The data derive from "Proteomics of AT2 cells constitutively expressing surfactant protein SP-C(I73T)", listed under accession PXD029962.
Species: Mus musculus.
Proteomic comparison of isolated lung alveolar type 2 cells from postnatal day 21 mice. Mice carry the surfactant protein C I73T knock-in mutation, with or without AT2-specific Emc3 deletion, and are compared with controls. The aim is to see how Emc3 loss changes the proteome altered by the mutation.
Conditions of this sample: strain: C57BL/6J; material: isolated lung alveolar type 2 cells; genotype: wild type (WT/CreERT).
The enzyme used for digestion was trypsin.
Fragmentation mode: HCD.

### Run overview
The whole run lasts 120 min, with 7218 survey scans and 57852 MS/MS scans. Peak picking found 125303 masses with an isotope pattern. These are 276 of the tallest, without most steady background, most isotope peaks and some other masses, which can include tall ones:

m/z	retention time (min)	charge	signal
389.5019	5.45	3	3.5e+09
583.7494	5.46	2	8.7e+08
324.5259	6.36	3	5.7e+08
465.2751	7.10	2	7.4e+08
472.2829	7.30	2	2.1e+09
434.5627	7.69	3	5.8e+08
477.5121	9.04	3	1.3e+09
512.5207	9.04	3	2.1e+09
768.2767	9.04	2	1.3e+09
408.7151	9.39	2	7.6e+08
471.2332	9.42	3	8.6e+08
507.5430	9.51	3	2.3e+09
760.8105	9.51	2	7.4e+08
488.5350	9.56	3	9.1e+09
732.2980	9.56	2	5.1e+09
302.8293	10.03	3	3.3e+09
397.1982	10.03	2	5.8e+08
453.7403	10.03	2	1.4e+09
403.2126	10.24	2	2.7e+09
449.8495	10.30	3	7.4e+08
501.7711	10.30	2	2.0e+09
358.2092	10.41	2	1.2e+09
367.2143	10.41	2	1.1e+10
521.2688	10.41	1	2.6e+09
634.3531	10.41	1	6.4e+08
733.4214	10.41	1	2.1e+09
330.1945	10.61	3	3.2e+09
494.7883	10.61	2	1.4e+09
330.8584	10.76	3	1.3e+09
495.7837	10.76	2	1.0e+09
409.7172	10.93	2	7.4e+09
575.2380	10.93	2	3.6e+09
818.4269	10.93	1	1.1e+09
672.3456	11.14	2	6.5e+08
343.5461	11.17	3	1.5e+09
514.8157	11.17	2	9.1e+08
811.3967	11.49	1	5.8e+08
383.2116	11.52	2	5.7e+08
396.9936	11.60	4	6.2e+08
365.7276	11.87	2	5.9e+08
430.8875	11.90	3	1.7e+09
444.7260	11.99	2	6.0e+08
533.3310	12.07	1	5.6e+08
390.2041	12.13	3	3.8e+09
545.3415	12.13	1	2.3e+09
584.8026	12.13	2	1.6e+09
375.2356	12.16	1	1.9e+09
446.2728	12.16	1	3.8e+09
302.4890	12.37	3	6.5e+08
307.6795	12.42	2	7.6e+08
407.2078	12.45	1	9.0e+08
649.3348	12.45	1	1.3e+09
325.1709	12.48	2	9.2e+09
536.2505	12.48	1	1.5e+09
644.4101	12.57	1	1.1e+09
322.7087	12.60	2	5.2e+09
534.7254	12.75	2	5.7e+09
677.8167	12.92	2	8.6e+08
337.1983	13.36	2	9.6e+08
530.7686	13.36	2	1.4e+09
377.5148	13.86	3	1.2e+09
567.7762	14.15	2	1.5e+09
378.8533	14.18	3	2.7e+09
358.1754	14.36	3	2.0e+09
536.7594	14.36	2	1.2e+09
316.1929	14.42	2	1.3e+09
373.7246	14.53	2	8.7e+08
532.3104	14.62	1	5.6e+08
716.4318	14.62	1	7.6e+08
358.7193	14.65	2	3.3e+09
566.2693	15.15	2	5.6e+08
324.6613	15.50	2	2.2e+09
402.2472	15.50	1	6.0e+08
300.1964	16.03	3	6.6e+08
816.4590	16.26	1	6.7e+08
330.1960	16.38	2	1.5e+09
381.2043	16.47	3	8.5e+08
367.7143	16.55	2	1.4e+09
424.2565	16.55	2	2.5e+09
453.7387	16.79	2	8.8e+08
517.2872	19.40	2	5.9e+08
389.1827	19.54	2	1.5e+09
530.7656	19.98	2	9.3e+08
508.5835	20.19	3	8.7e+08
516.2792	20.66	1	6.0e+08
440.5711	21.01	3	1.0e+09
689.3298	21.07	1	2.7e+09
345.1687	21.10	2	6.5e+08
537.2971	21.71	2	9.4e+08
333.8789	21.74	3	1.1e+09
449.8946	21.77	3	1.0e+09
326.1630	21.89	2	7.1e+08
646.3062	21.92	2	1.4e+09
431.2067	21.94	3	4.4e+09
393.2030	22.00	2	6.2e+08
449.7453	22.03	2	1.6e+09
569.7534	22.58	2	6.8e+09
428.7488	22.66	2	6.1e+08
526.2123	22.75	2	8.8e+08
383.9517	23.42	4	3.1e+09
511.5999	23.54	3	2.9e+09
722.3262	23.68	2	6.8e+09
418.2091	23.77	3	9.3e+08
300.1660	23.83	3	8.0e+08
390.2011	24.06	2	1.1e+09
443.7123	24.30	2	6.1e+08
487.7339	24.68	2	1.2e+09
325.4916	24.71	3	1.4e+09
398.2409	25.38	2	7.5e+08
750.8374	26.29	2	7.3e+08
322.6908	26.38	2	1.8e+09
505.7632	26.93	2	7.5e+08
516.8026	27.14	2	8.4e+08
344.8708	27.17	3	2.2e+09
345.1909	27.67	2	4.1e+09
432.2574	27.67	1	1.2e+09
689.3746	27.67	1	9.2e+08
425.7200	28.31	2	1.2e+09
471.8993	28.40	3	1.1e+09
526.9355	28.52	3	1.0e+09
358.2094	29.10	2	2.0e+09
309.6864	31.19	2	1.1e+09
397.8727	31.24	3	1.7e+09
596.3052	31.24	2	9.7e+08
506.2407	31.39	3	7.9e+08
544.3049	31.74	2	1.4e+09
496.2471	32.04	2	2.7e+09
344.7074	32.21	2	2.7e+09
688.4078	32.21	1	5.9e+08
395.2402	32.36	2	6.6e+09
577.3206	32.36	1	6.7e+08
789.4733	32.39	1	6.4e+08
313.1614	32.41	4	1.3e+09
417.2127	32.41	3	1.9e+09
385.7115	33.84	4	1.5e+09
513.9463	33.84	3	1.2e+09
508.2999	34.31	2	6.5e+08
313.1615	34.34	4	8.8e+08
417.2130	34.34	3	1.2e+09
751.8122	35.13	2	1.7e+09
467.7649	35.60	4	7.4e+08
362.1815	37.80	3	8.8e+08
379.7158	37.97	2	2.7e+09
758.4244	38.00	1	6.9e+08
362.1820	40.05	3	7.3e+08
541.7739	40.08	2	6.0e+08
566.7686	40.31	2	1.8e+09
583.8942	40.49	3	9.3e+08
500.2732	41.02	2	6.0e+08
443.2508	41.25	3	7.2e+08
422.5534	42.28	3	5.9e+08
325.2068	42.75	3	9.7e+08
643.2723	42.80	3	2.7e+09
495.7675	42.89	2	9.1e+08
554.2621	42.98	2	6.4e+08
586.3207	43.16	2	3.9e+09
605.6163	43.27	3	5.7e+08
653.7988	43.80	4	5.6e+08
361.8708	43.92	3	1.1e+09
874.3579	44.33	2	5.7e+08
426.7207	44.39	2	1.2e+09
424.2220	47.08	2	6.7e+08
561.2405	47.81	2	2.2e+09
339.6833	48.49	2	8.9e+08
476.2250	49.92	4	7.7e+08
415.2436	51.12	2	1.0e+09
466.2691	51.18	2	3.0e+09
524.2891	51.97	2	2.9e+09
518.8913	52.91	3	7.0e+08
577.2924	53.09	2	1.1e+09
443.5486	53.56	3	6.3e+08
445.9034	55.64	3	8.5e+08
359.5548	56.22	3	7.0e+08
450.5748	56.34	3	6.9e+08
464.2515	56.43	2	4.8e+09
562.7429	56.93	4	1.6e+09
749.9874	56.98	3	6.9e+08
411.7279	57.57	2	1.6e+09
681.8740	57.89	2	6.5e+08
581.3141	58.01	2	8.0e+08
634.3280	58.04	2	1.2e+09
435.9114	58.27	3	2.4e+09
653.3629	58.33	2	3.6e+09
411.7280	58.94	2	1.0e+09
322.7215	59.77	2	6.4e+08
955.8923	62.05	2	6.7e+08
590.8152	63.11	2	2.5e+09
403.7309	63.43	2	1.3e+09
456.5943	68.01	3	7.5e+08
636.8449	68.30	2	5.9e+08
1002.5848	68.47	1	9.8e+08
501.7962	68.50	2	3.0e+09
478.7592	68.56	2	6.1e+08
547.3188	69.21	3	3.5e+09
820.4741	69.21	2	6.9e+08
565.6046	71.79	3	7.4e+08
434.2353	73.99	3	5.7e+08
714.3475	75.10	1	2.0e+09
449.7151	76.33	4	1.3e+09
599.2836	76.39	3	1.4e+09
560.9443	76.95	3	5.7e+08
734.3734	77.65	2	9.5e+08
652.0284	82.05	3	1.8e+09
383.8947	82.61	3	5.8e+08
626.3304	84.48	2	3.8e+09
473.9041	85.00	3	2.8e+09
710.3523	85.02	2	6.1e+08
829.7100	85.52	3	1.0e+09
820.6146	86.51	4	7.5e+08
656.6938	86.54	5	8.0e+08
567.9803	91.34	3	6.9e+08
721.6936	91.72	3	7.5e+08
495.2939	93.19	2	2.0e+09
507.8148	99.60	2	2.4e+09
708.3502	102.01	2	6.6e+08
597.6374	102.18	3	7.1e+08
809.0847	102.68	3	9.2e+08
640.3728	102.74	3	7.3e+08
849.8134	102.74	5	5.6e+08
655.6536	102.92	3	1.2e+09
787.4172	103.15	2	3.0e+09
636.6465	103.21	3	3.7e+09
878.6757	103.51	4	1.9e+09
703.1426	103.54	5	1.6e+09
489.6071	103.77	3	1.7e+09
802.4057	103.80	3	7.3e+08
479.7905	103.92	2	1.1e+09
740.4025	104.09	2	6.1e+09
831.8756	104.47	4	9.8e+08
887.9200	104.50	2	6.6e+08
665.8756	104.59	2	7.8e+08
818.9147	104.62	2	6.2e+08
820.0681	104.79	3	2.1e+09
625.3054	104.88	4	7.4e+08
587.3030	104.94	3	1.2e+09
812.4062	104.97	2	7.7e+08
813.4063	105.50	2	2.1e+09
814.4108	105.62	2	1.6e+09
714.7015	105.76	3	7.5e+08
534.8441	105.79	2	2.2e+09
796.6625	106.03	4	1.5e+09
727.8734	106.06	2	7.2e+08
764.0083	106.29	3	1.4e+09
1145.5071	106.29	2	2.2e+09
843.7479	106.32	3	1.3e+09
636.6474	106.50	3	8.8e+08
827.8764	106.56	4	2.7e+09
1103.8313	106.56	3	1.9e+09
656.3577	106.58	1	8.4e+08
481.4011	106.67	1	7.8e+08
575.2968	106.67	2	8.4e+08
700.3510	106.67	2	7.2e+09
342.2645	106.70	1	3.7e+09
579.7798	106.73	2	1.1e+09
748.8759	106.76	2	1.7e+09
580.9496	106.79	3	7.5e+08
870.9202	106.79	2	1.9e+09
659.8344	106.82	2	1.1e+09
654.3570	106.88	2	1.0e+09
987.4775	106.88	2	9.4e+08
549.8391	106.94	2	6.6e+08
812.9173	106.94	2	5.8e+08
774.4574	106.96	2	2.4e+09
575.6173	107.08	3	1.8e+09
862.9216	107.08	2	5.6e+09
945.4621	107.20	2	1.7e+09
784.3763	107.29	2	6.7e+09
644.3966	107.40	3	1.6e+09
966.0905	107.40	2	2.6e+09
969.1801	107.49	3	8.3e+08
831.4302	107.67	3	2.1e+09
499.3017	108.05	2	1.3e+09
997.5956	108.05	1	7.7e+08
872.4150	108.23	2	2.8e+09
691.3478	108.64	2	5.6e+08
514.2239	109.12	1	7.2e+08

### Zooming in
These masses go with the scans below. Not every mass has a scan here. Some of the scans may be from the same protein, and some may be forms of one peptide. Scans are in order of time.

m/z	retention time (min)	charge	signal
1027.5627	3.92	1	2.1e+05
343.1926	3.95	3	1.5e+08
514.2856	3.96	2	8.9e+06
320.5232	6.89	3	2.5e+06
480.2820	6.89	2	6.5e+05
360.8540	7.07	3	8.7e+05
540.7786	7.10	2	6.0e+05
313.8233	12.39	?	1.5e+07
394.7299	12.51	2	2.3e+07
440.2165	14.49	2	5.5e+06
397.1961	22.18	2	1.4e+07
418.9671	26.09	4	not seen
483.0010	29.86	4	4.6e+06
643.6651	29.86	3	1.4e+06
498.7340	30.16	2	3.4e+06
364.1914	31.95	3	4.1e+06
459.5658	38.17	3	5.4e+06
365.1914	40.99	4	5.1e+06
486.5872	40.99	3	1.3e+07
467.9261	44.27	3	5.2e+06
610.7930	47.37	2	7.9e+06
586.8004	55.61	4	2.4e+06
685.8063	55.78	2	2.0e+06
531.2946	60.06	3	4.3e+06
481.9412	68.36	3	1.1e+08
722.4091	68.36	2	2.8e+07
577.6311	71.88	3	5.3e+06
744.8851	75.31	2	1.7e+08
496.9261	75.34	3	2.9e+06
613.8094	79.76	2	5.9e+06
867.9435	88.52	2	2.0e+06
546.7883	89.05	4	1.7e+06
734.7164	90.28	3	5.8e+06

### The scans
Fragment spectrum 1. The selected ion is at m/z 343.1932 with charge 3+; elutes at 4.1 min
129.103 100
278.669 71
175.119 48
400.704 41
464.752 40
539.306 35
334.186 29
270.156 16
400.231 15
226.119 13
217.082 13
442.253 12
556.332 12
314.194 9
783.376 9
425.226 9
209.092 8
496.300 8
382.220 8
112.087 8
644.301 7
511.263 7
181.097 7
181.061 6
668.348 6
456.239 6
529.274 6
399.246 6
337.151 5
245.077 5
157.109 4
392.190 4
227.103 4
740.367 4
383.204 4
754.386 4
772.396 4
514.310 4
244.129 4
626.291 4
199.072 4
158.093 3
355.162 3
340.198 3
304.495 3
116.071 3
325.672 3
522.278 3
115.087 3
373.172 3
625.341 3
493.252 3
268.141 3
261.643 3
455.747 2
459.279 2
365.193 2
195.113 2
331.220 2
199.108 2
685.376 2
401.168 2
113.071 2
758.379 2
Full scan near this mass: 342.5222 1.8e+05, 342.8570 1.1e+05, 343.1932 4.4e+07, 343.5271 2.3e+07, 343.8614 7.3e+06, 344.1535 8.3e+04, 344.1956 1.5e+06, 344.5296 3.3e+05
Proposed peptide: VKDEPQRR
Confidence: very strong
Runners-up: none found
Fragment ions:
ion	m/z
immonium R-17	112.087
y1-18	157.109
y1-17	158.093
y1	175.119
EP-28 internal	199.108
EP-18 internal	209.092
DE-28 internal	217.082
PQ internal	226.119
EP internal	227.103
KD internal	244.129
DE internal	245.077
y4-17^2	270.156
y4^2	278.669
y2-17	314.194
y2	331.220
y5-18^2	334.186
EPQ-18 internal	337.151
EPQ internal	355.162
KDE internal	373.172
PQR internal	382.220
y6-17^2	392.190
y6^2	400.704
y3-17	442.253
y7-18^2	455.747
y7-17^2	456.239
y3	459.279
y7^2	464.752
EPQR internal	511.263
y4-17	539.306
y4	556.332
y5-17	668.348
y5	685.376
y6-17	783.376

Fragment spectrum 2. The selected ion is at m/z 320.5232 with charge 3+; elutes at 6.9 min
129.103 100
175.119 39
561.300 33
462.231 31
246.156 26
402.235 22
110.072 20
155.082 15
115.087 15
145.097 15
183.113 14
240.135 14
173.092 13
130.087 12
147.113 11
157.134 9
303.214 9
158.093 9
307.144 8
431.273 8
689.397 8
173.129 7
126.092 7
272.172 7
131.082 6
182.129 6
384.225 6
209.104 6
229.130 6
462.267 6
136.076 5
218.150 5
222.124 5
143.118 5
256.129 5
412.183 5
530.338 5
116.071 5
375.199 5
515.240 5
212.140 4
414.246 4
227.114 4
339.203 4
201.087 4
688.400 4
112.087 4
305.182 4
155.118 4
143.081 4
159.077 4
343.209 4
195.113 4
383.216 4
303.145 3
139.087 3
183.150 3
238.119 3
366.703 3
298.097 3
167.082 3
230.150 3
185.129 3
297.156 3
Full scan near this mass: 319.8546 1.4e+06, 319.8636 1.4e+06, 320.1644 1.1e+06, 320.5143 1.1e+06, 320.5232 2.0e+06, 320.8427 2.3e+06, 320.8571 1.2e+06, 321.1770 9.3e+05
Proposed peptide: LASGTKPSAK
Confidence: strong
Runners-up: none found
Fragment ions:
ion	m/z
y1-18	129.103
y1-17	130.087
y1	147.113
a2	157.134
b2	185.129
y2	218.150
y3	305.182
y4-18	384.225
y4	402.235
y7	688.400

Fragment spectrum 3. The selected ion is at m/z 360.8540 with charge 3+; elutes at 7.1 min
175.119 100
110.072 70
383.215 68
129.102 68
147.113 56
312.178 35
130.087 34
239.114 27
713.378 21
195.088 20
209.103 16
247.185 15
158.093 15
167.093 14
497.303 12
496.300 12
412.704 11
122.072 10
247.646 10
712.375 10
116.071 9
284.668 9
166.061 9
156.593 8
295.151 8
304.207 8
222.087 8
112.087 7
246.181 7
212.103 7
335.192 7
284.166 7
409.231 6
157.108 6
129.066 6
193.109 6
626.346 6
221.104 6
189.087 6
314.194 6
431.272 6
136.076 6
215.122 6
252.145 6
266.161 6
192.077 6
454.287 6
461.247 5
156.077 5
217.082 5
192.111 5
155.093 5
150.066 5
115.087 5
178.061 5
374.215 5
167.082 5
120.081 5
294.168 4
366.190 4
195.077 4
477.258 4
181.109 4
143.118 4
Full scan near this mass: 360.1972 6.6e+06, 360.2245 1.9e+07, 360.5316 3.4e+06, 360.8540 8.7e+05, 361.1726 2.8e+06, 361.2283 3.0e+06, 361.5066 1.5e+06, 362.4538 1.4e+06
Proposed peptide: KTTMASSAQR
Confidence: strong
Runners-up: none found
Fragment ions:
ion	m/z
immonium R-17	112.087
y1-18	157.108
y1-17	158.093
y1	175.119
y3	374.215
y4	461.247

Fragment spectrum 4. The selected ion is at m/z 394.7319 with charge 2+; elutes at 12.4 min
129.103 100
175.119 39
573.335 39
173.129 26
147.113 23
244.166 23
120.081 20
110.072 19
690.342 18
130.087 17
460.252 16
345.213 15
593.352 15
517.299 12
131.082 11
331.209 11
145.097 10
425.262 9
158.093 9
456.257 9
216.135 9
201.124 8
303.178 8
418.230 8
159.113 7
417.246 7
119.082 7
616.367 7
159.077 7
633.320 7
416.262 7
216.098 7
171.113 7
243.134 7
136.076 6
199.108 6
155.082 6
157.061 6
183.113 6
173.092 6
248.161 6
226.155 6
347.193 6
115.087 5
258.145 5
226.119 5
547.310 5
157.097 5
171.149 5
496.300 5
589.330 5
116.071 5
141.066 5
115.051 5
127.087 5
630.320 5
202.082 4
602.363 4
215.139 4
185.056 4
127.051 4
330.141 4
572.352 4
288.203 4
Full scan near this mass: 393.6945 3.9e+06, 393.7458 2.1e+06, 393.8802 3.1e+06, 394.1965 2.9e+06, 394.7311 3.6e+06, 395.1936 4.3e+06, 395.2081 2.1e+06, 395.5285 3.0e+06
Proposed peptide: ATVVSSPK
Confidence: very strong
Runners-up: none found
Fragment ions:
ion	m/z
y1-18	129.103
y1-17	130.087
a2	145.097
y1	147.113
b2-18	155.082
b2	173.092
y2-18	226.155
y2	244.166
y4	418.230
y5	517.299
y6	616.367

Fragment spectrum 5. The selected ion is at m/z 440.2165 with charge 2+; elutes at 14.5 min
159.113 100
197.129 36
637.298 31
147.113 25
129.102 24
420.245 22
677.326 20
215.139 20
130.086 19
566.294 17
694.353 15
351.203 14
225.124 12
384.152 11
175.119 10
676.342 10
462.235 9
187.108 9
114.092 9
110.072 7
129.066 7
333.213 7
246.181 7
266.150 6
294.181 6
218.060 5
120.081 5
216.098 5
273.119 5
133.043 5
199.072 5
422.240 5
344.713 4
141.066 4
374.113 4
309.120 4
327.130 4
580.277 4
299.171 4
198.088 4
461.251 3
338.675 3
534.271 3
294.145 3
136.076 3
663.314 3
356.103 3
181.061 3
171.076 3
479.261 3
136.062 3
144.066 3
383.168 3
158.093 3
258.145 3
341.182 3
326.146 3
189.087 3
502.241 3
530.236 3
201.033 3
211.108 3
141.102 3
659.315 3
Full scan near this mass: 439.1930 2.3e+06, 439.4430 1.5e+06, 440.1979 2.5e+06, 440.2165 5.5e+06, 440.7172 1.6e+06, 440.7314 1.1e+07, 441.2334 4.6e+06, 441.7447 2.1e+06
Proposed peptide: ELGC[Carbamidomethyl]SSVK
Confidence: very strong
Runners-up: none found
Fragment ions:
ion	m/z
y1-18	129.102
y1-17	130.086
immonium C(cam)	133.043
y1	147.113
a2	215.139
b2-18	225.124
y2	246.181
y3	333.213
y4	420.245
y5	580.277
y6	637.298

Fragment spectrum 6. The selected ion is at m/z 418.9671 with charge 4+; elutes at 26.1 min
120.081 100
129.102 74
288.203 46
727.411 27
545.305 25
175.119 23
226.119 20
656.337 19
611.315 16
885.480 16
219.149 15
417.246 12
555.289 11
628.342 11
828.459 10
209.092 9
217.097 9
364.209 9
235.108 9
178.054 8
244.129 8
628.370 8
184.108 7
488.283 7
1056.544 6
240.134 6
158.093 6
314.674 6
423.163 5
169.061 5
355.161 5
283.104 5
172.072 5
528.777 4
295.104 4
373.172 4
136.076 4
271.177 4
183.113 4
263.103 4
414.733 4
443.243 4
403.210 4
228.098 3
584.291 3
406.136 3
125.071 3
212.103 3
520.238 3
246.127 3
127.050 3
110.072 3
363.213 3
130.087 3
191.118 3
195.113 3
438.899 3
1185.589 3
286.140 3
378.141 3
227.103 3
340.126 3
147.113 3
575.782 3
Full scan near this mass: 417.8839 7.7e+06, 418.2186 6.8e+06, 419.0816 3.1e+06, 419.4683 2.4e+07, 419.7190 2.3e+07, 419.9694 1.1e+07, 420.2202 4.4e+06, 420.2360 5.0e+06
Proposed peptide: KDDRIEELEE[Carbamidomethyl]ALR
Confidence: very weak
Runners-up: KDDRIEELE[Carbamidomethyl]EALR [very weak]; KDDRIE[Carbamidomethyl]ELEEALR [very weak]; KDDRIEE[Carbamidomethyl]LEEALR [very weak]
Fragment ions (top candidate):
ion	m/z
y1-17	158.093
y1	175.119
b2-18	226.119
b2-17	227.103
b2	244.129
y2-17	271.177
y2	288.203
b5^2	314.674
y4	545.305
b5-17	611.315
b5	628.342
y5-18	656.337

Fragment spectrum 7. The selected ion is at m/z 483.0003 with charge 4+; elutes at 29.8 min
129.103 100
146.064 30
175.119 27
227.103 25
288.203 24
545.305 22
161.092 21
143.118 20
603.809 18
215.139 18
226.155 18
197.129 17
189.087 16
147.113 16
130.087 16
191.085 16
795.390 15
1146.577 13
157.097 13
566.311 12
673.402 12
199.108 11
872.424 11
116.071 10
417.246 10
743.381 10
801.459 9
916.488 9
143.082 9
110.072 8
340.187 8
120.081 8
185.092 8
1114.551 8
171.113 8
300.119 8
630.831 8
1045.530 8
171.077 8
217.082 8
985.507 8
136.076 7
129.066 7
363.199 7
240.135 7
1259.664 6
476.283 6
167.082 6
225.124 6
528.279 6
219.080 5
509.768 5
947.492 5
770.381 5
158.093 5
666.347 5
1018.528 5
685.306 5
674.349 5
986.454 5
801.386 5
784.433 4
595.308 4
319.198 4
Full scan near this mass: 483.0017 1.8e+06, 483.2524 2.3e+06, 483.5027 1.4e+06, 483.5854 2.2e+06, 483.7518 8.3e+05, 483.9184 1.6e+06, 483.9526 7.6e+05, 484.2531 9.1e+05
Proposed peptide: MSPKPELTEDQKQEIR
Confidence: very strong
Runners-up: none found
Fragment ions:
ion	m/z
y1-17	158.093
y1	175.119
a2	191.085
b2	219.080
y2	288.203
PEL internal	340.187
y3	417.246
y4-17	528.279
y4	545.305
y5	673.402
PELTED internal	685.306
y12^2	743.381
y6-17	784.433
y6	801.459
y7	916.488
y8	1045.530
y9	1146.577
y10	1259.664
Probably mixed in: AVEAFETAK, 2+, precursor 483.25. Ions: y1 147.113, b2 171.113, y3 319.198, y5 595.308, y6 666.347, y7 795.390

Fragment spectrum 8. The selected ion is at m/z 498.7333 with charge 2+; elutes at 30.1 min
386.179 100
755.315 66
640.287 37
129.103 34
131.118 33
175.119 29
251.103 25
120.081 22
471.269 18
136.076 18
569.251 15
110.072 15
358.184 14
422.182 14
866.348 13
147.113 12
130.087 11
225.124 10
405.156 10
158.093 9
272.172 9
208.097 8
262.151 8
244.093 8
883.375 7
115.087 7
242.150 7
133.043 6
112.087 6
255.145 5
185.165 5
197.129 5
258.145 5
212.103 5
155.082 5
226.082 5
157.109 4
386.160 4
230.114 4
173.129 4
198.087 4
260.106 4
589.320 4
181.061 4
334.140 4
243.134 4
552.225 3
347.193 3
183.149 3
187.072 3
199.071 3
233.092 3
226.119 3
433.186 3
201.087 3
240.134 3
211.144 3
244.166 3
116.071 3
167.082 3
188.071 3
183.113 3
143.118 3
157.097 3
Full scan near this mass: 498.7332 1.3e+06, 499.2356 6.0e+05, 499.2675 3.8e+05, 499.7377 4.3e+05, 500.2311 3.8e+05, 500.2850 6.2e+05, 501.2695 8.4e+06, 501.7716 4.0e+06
Proposed peptide: LQDAFC[Carbamidomethyl]SR
Confidence: very strong
Runners-up: none found
Fragment ions:
ion	m/z
immonium R-17	112.087
immonium F	120.081
immonium C(cam)	133.043
y1-18	157.109
y1-17	158.093
y1	175.119
b2-17	225.124
b2	242.150
y2	262.151
DAF internal	334.140
y3-17	405.156
y3	422.182
y7-18^2	433.186
y4-17	552.225
y4	569.251
y5	640.287
y6	755.315
y7-17	866.348
y7	883.375

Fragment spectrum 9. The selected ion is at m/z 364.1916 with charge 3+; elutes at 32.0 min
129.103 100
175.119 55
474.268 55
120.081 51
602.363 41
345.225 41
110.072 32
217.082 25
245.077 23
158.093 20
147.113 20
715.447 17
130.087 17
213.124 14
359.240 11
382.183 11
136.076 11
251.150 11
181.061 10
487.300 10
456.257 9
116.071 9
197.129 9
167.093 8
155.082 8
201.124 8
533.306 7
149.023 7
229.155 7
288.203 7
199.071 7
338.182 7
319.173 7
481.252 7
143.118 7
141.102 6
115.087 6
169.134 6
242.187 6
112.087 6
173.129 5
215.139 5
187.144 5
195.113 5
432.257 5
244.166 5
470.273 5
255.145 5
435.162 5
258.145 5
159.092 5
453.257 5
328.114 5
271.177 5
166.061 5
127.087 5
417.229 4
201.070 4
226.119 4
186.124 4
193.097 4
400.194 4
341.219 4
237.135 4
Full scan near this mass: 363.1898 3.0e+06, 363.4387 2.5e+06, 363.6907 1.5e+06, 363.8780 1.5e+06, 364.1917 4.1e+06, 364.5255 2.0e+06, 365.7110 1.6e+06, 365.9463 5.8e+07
Proposed peptide: MDELKEGLR
Confidence: very strong
Runners-up: none found
Fragment ions:
ion	m/z
immonium R-17	112.087
y1-17	158.093
y1	175.119
y2-17	271.177
y2	288.203
y3	345.225
y4-18	456.257
y4	474.268
y5	602.363
y6	715.447

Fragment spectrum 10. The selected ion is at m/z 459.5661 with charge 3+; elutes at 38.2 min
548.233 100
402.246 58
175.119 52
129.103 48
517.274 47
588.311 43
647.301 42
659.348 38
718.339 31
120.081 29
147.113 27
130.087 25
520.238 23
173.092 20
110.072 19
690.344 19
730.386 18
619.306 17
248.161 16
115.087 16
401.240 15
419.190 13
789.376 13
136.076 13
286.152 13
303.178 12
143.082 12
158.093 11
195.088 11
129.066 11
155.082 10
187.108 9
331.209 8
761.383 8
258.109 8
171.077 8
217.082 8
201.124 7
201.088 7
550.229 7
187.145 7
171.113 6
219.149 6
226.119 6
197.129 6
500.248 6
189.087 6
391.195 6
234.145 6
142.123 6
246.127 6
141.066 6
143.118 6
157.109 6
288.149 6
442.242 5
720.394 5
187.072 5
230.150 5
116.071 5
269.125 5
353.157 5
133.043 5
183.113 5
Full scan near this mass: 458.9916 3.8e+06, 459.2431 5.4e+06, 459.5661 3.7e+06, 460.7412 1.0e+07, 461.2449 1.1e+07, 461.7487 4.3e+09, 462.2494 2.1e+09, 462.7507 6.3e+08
Proposed peptide: RMMEVAAADVQR
Confidence: very strong
Runners-up: none found
Fragment ions:
ion	m/z
AA-28 internal	115.087
AA internal	143.082
VA-28 internal	143.118
y1-18	157.109
y1-17	158.093
VA internal	171.113
y1	175.119
AD internal	187.072
AAD internal	258.109
y2-17	286.152
b2	288.149
y2	303.178
a3	391.195
y3	402.246
b3	419.190
y4-17	500.248
y4	517.274
a4	520.238
b4	548.233
y5	588.311
a5	619.306
b5	647.301
y6	659.348
a6	690.344
b6	718.339
y7	730.386
a7	761.383
b7	789.376

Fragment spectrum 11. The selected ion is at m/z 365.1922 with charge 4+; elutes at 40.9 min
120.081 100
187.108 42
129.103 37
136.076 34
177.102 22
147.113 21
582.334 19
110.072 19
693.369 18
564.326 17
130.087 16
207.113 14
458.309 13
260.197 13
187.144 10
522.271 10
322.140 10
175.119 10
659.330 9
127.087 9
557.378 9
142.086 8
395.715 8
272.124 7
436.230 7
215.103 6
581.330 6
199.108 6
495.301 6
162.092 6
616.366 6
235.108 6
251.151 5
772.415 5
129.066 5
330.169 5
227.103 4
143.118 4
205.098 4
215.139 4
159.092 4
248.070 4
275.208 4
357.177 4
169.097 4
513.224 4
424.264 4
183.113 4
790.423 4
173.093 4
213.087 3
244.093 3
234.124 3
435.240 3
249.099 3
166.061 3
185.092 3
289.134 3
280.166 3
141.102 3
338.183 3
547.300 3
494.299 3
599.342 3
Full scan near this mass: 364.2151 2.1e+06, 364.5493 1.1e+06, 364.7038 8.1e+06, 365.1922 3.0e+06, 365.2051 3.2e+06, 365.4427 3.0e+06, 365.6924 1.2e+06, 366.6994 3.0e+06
Proposed peptide: DVGAETLLHSC[Carbamidomethyl]KK
Confidence: very strong
Runners-up: none found
Fragment ions:
ion	m/z
immonium H	110.072
y1-18	129.103
y1-17	130.087
y1	147.113
a2	187.108
b2	215.103
b3	272.124
y2	275.208
y5^2	330.169
LHS internal	338.183
VGAE internal	357.177
y3	435.240
HSC[Carbamidomethyl]K internal	513.224
y4	522.271
y5	659.330
y6	772.415

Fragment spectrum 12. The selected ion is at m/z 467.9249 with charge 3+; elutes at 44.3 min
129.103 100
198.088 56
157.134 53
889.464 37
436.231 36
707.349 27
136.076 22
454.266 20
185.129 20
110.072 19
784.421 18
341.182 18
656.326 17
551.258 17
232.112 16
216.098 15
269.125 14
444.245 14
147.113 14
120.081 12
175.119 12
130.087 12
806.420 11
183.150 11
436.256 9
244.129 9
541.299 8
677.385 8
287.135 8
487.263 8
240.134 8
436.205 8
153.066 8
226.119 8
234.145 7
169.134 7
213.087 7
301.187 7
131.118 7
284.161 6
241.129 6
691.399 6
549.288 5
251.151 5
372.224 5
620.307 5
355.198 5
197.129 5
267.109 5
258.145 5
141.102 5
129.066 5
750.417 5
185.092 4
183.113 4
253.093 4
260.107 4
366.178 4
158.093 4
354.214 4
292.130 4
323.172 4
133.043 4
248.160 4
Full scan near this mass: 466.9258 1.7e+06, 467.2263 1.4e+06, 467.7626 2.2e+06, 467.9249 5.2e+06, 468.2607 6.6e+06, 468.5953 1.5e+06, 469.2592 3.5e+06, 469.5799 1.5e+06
Proposed peptide: LAGSALPDKLSDKS
Confidence: strong
Runners-up: none found
Fragment ions:
ion	m/z
a2	157.134
b2	185.129
AGS-18 internal	198.088
AGS internal	216.098
y2	234.145
AGSA internal	287.135
PDK internal	341.182
y4	436.205
y8-18^2	436.231
DKLS internal	444.245
LPDK internal	454.266
PDKLS internal	541.299
y5	549.288
PDKLSD internal	656.326
y6	677.385
y8	889.464

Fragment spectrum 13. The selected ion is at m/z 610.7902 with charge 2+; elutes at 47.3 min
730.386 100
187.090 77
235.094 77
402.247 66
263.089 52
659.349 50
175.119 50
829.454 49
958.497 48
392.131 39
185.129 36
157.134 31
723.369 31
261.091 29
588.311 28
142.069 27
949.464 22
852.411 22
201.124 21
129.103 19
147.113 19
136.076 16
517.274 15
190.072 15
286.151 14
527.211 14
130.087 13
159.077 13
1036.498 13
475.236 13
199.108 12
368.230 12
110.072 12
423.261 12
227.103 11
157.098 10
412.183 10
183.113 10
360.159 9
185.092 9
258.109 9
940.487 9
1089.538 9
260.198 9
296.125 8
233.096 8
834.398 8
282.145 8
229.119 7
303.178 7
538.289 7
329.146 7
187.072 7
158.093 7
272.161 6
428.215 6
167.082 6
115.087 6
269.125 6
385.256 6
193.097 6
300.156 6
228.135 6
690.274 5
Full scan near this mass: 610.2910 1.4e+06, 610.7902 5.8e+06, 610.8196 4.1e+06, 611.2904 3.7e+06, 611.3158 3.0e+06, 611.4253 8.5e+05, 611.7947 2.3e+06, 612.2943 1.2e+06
Compared with scan 10, the neutral mass is about 156.11 Da lighter. Shared peaks include scan 10's y1, y2, y3, y4, y5, y6 and y7. Shifted by that mass: scan 10's b4 to 392.131 (b3 here).
Proposed peptide: MMEVAAADVQR
Confidence: strong
Runners-up: none found
Fragment ions:
ion	m/z
y1-17	158.093
AD-28 internal	159.077
y1	175.119
AD internal	187.072
EV-28 internal	201.124
VQ internal	228.135
EV internal	229.119
ME-28 internal	233.096
a2	235.094
AAD internal	258.109
ME internal	261.091
b2	263.089
EVA-18 internal	282.145
y2-17	286.151
EVA internal	300.156
y2	303.178
AAAD internal	329.146
MEV internal	360.159
b3	392.131
y3	402.247
y4	517.274
y5	588.311
y6	659.349
y7	730.386
y8	829.454
y9-18	940.487
y9	958.497
y10	1089.538
Probably mixed in: IASPEGQDYLK, 2+, precursor 610.82. Ions: y1 147.113, b2 185.129, y2 260.198, b3 272.161, y3 423.261, y4 538.289, y6 723.369, y7 852.411, y8 949.464, y9 1036.498

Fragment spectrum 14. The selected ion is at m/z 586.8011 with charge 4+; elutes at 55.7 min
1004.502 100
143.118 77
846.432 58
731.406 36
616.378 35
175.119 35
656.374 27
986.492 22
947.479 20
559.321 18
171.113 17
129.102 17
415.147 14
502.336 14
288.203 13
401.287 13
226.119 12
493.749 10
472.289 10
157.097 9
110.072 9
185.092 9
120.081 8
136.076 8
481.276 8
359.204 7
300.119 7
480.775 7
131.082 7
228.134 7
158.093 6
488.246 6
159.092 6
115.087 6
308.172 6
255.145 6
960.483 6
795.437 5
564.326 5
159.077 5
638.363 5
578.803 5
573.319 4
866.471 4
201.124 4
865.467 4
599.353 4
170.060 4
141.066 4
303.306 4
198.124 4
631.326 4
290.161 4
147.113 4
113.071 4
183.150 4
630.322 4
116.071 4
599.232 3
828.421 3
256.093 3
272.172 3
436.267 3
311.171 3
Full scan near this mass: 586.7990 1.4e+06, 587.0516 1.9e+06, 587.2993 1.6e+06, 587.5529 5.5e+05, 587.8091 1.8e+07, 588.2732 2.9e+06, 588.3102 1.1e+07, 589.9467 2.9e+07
Proposed peptide: GLHKQPGFPQPSPSDDPSLSPR
Confidence: very strong
Runners-up: none found
Fragment ions:
ion	m/z
immonium H	110.072
immonium F	120.081
a2	143.118
y1-17	158.093
b2	171.113
y1	175.119
y4-17^2	228.134
y2-17	255.145
y2	272.172
b3-18	290.161
PSD internal	300.119
b3	308.172
y3	359.204
PSDD internal	415.147
b4	436.267
y4	472.289
y5	559.321
b5	564.326
PSPSDD internal	599.232
y6-18	638.363
y6	656.374
b8	865.467
b8 isotope	866.471

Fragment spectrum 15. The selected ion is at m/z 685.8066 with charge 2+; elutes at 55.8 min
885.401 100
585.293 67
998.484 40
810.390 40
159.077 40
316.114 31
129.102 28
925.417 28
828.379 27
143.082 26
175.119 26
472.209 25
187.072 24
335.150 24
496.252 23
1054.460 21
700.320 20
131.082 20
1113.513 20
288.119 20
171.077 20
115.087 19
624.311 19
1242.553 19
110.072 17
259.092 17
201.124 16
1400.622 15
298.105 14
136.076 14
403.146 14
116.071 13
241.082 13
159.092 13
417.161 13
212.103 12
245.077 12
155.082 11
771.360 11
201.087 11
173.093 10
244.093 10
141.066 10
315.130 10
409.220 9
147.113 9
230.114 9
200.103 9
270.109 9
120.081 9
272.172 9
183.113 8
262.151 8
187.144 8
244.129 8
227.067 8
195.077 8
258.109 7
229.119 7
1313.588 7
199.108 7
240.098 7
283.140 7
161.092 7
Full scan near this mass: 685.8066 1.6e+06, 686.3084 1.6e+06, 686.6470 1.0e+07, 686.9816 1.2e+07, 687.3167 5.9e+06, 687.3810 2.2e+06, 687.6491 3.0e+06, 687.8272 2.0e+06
Proposed peptide: STQEDWQSFSR
Confidence: very strong
Runners-up: none found
Fragment ions:
ion	m/z
immonium F	120.081
immonium W	159.092
a2	161.092
b2-18	171.077
y1	175.119
y2	262.151
y3	409.220
y4	496.252
y5	624.311
y6	810.390
y7	925.417
y8	1054.460
Probably mixed in: AATGEEVSAEDLGGADLHC[Carbamidomethyl]R, 3+, precursor 686.65. Ions: b2 143.082, b3 244.129, y2 335.150, y3 472.209, y4 585.293, y5 700.320, y6 771.360, y7 828.379, y8 885.401, y9 998.484, y10 1113.513, y11 1242.553, y12 1313.588, y13 1400.622

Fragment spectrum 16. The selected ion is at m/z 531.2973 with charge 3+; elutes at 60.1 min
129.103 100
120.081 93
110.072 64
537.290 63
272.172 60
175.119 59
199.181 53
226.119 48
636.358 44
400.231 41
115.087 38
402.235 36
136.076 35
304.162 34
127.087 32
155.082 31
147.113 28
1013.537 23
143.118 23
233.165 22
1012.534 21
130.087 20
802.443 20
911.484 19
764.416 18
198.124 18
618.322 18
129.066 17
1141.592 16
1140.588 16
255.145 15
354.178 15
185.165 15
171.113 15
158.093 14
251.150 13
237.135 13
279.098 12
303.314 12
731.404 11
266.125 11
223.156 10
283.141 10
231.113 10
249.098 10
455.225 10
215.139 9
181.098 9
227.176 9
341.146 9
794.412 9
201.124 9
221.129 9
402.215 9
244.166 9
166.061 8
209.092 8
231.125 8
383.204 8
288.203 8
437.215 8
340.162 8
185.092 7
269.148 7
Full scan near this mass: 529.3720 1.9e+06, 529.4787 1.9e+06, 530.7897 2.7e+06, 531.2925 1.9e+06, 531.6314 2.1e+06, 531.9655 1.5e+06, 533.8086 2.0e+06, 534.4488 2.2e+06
Proposed peptide: LLPQQTFQVHQPR
Confidence: very strong
Runners-up: none found
Fragment ions:
ion	m/z
immonium H	110.072
immonium F	120.081
y1-17	158.093
y1	175.119
PQ-28 internal	198.124
a2	199.181
PQ internal	226.119
b2	227.176
VH internal	237.135
y2-17	255.145
HQ internal	266.125
y4^2	269.148
y2	272.172
PQQ internal	354.178
y3-17	383.204
y3	400.231
PQQT internal	455.225
y4	537.290
y5	636.358
y6	764.416
y7	911.484
y8	1012.534
y8 isotope	1013.537
y9	1140.588
y9 isotope	1141.592

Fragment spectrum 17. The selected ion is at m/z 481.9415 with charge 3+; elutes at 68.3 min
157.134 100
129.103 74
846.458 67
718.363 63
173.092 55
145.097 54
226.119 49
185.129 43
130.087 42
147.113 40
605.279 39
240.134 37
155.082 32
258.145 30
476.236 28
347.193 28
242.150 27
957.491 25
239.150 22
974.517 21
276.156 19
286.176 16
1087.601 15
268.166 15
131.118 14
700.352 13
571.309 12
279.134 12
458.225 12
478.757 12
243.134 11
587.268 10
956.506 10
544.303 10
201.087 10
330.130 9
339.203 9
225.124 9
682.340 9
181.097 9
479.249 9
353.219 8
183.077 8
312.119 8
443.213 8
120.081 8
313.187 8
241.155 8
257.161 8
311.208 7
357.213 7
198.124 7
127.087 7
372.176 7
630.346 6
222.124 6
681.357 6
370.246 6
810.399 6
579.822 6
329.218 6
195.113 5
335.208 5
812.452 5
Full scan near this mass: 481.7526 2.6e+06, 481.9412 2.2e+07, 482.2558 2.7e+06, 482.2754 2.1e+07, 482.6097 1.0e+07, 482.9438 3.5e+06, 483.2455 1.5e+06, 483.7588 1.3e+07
Proposed peptide: LATALQKLEEAEK
Confidence: very strong
Runners-up: none found
Fragment ions:
ion	m/z
y1-18	129.103
y1-17	130.087
AT-28 internal	145.097
y1	147.113
AT-18 internal	155.082
a2	157.134
AT internal	173.092
EA-18 internal	183.077
b2	185.129
EA internal	201.087
LE-18 internal	225.124
LQ internal	242.150
LE internal	243.134
QK internal	257.161
y2-18	258.145
b3-18	268.166
y2	276.156
b3	286.176
EEA-18 internal	312.119
ALQ internal	313.187
a4	329.218
EEA internal	330.130
b4-18	339.203
y3	347.193
b4	357.213
LQK internal	370.246
LEE internal	372.176
LEEA internal	443.213
y4-18	458.225
y4	476.236
y8-18^2	478.757
y8-17^2	479.249
y9^2	544.303
y10-17^2	571.309
y10^2	579.822
y5-18	587.268
y5	605.279
y11^2	630.346
y6-18	700.352
y6	718.363
y7	846.458
y8-18	956.506
y8-17	957.491
y8	974.517
y9	1087.601

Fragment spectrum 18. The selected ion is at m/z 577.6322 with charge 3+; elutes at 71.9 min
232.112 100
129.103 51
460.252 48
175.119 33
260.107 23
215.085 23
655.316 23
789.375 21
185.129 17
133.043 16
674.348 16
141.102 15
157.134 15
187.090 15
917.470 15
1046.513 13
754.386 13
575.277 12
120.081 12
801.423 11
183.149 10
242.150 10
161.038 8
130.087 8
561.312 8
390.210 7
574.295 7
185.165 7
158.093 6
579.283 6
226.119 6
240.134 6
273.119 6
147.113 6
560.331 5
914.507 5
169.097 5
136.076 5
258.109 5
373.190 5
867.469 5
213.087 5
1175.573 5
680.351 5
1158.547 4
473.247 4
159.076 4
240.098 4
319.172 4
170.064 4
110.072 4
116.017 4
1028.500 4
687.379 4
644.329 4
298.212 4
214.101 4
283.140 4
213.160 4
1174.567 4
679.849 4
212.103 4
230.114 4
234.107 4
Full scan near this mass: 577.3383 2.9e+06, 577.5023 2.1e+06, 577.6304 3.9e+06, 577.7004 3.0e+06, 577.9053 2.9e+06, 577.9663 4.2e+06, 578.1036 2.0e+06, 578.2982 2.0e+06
Proposed peptide: C[Carbamidomethyl]VIALQEKDVDGLDR
Confidence: very strong
Runners-up: none found
Fragment ions:
ion	m/z
a1	133.043
IA-28 internal	157.134
y1-17	158.093
y1	175.119
IA internal	185.129
VI-28 internal	185.165
VI internal	213.160
QE-28 internal	230.114
a2	232.112
QE-18 internal	240.098
LQ internal	242.150
QE internal	258.109
b2	260.107
y2-17	273.119
IAL internal	298.212
b3	373.190
y4	460.252
y5	575.277
y11^2	644.329
y6	674.348
y12^2	679.849
y12^2 isotope	680.351
y7	789.375
y8	917.470
y9-18	1028.500
y9	1046.513
y10	1174.567
y10 isotope	1175.573

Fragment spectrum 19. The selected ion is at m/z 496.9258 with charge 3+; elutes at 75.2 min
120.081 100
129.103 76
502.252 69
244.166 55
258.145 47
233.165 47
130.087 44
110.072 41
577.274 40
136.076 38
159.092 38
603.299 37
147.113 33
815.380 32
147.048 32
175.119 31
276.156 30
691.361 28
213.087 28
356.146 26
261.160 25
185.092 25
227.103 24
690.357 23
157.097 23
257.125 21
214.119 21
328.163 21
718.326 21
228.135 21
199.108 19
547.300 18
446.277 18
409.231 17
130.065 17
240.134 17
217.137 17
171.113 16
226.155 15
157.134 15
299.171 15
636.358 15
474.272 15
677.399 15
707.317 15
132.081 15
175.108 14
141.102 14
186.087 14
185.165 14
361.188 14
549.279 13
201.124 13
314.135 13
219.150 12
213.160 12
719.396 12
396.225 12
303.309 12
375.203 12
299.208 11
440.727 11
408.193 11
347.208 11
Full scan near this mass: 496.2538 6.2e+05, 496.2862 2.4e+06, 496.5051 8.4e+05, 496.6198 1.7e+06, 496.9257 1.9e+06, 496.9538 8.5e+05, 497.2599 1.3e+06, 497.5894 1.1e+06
Proposed peptide: IFVGGLSPDTPEEK
Confidence: very strong
Runners-up: none found
Fragment ions:
ion	m/z
immonium F	120.081
y1-18	129.103
y1-17	130.087
y1	147.113
VGG internal	214.119
GGL internal	228.135
a2	233.165
y2-18	258.145
b2	261.160
y2	276.156
PDT internal	314.135
PEE internal	356.146
FVGG internal	361.188
y7^2	408.193
a5	446.277
b5	474.272
y4	502.252
y5	603.299
y6	718.326
y7	815.380

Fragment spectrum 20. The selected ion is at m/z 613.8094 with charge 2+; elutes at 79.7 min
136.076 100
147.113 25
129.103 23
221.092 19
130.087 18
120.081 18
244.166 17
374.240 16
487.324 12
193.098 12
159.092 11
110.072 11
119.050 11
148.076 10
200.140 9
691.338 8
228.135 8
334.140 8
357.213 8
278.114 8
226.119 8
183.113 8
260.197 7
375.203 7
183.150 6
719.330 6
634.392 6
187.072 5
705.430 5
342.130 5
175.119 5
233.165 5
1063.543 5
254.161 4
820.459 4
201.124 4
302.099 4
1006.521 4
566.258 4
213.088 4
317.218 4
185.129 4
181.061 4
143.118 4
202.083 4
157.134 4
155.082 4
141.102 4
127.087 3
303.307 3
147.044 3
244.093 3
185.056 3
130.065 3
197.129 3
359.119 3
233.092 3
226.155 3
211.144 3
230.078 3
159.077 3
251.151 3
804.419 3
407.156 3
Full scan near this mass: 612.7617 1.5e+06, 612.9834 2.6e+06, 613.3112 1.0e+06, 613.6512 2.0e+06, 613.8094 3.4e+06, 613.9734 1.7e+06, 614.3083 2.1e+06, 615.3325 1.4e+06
Proposed peptide: YGGEDAFINIK
Confidence: very strong
Runners-up: none found
Fragment ions:
ion	m/z
immonium F	120.081
y1-18	129.103
y1-17	130.087
immonium Y	136.076
y1	147.113
GE-28 internal	159.077
GE internal	187.072
a2	193.098
IN-28 internal	200.140
b2	221.092
IN internal	228.135
GGE internal	244.093
y2	260.197
b3	278.114
GED internal	302.099
DAF internal	334.140
y3-17	357.213
GGED internal	359.119
y3	374.240
FIN internal	375.203
b4	407.156
y4	487.324
y5	634.392
y6	705.430
y7	820.459
y9	1006.521
y10	1063.543

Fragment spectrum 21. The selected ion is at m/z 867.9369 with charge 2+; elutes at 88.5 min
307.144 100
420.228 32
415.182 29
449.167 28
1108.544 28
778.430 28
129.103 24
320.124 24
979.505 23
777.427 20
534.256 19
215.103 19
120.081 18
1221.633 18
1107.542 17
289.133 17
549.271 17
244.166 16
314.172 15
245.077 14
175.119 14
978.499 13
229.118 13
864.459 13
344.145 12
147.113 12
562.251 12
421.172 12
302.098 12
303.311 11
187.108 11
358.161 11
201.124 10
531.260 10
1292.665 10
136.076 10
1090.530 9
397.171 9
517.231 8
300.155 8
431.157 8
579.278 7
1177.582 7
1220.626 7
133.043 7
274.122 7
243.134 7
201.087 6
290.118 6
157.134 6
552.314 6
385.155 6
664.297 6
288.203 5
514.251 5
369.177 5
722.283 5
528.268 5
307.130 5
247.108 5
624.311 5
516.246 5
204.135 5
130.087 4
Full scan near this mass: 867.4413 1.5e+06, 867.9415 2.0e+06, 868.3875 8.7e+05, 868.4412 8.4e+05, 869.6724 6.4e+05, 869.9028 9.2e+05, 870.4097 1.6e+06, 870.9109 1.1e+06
Proposed peptide: VDVEALENSPGATYIR via the M+1 peak
Confidence: moderate
Runners-up: none found
Fragment ions:
ion	m/z
immonium Y	136.076
y1	175.119
a2	187.108
b2	215.103
y2	288.203
b3	314.172
b5	514.251
y4	552.314
y7	777.427
y7 isotope	778.430
y8	864.459
y9	978.499
y9 isotope	979.505
y10	1107.542
y10 isotope	1108.544
y11	1220.626
y11 isotope	1221.633

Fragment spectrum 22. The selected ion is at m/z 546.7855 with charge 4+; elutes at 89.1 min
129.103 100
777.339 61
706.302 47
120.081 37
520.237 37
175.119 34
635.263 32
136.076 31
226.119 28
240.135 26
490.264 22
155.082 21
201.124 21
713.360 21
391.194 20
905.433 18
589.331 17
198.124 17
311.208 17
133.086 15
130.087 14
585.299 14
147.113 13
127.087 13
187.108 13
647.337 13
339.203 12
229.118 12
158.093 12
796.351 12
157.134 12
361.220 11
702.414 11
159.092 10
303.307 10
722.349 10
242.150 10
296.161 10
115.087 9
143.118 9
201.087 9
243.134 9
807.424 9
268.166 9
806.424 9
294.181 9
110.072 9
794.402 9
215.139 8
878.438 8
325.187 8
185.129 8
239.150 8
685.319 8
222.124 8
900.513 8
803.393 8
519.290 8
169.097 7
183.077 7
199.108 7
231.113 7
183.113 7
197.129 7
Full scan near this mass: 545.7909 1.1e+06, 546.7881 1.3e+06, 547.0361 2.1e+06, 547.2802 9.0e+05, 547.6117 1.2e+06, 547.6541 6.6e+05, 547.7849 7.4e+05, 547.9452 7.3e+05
Proposed peptide: LAT[Dehydrated]ALQKLEEAEKAADESER
Confidence: very weak
Runners-up: LATALQKLEE[Dehydrated]AEKAADESER [very weak]; LATALQKLEEAE[Dehydrated]KAADESER [very weak]; LATALQKLE[Dehydrated]EAEKAADESER [very weak]
Fragment ions (top candidate):
ion	m/z
a2	157.134
y1-17	158.093
y1	175.119
b2	185.129
AT[Dehydrated]A internal	226.119
b3	268.166
a4	311.208
b4	339.203
y3	391.194
y4	520.237
y5	635.263
y6	706.302
y7	777.339
y8	905.433

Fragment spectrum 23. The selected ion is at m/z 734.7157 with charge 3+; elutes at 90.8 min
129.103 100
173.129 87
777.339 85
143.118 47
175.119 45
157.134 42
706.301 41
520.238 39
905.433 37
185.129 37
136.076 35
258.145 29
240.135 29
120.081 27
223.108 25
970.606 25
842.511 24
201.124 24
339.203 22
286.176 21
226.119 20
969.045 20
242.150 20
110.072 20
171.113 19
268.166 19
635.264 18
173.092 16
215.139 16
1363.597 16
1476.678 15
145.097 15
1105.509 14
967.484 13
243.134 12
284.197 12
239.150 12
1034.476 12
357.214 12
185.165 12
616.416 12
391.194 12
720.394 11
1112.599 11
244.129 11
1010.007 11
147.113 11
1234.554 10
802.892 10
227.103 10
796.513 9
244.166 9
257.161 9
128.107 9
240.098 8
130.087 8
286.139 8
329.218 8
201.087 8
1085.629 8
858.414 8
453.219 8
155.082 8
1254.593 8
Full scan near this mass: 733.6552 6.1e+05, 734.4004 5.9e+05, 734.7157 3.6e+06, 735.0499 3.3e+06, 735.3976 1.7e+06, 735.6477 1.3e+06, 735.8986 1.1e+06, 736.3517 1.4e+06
Relative to scan 17, the neutral mass is about 758.32 Da heavier. Shared peaks include scan 17's b2, b3 and b4. Shifted by that mass: that scan's y1 to 905.433 (y8 here), y2 to 1034.476 (y9 here), y3 to 1105.509 (y10 here), y4 to 1234.554 (y11 here), y5 to 1363.597 (y12 here).
Proposed peptide: LATALQKLEEAEKAADESER
Confidence: very strong
Runners-up: none found
Fragment ions:
ion	m/z
a2	157.134
y1	175.119
b2	185.129
ATA-18 internal	226.119
ATA internal	244.129
b3-18	268.166
b3	286.176
a4	329.218
b4-18	339.203
b4	357.214
y3	391.194
y8^2	453.219
y4	520.238
y5	635.264
y6	706.301
y7	777.339
y14^2	802.892
y15-17^2	858.414
y8	905.433
y9	1034.476
y10	1105.509
y11	1234.554
y12	1363.597
y13	1476.678

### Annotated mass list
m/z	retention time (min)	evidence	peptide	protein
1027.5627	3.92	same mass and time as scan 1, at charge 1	VKDEPQRR	Hmgn2
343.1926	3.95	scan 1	VKDEPQRR	Hmgn2
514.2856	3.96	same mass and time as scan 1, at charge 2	VKDEPQRR	Hmgn2
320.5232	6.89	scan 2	LASGTKPSAK	Znf638
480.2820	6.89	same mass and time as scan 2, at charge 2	LASGTKPSAK	Znf638
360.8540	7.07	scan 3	KTTMASSAQR	Cetn2
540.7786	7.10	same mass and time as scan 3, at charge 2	KTTMASSAQR	Cetn2
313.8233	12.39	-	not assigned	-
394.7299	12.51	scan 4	ATVVSSPK	Znf638
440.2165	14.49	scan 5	ELGC[Carbamidomethyl]SSVK	Fn3krp
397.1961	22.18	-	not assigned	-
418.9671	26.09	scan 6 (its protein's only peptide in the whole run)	KDDRIEELEE[Carbamidomethyl]ALR (only a guess)	Erc1, if the peptide is right (rests on one peptide)
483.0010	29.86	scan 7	MSPKPELTEDQKQEIR	Cetn2
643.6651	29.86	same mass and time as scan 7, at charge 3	MSPKPELTEDQKQEIR	Cetn2
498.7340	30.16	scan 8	LQDAFC[Carbamidomethyl]SR	Aspscr1
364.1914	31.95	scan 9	MDELKEGLR	Lrrfip2
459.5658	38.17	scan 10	RMMEVAAADVQR	Cndp2
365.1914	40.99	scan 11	DVGAETLLHSC[Carbamidomethyl]KK	Cndp2
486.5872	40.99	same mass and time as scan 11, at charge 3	DVGAETLLHSC[Carbamidomethyl]KK	Cndp2
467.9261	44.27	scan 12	LAGSALPDKLSDKS	Arhgef12
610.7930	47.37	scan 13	MMEVAAADVQR	Cndp2
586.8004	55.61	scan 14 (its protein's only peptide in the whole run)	GLHKQPGFPQPSPSDDPSLSPR	Ppp1r14a (rests on one peptide)
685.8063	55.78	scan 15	STQEDWQSFSR	Arhgef12
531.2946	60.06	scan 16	LLPQQTFQVHQPR	Pacrg
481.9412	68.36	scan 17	LATALQKLEEAEK	Tpm1 (or a close relative)
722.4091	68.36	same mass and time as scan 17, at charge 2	LATALQKLEEAEK	Tpm1 (or a close relative)
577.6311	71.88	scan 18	C[Carbamidomethyl]VIALQEKDVDGLDR	Ctnna1
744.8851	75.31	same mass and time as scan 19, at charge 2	IFVGGLSPDTPEEK	Hnrnpd
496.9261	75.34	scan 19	IFVGGLSPDTPEEK	Hnrnpd
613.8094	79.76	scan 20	YGGEDAFINIK	Pacrg
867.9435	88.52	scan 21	VDVEALENSPGATYIR via the M+1 peak (uncertain)	Srp72, if the peptide is right
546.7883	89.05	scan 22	LAT[Dehydrated]ALQKLEEAEKAADESER (site uncertain)	Tpm1 (or a close relative)
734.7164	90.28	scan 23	LATALQKLEEAEKAADESER	Tpm1 (or a close relative)

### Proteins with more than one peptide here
- Scans 2 and 4: 2 peptides of Zinc finger protein 638 (Znf638, Q61464). These scans cover residues 613-622 and 1395-1402 of its 1960 residues.
- Scans 3 and 7: 2 peptides of Centrin-2 (Cetn2, Q9R1K9). These scans cover residues 7-16 and 19-34 of its 172 residues.
- Scans 10, 11 and 13: 3 peptides of Cytosolic non-specific dipeptidase (Cndp2, Q9D1A2). These scans cover residues 43-54 and 290-302 of its 475 residues.
- Scans 12 and 15: 2 peptides of Rho guanine nucleotide exchange factor 12 (Arhgef12, Q8R4H2). These scans cover residues 1273-1283 and 1530-1543 of its 1543 residues.
- Scans 16 and 20: 2 peptides of Parkin coregulated gene protein homolog (Pacrg, Q9DAK2). These scans cover residues 7-19 and 219-229 of its 241 residues.
- Scans 17, 22 and 23: 2 peptides of Tropomyosin alpha-1 chain (Tpm1, P58771). These scans cover residues 106-125 of its 284 residues. Each could also come from a close relative.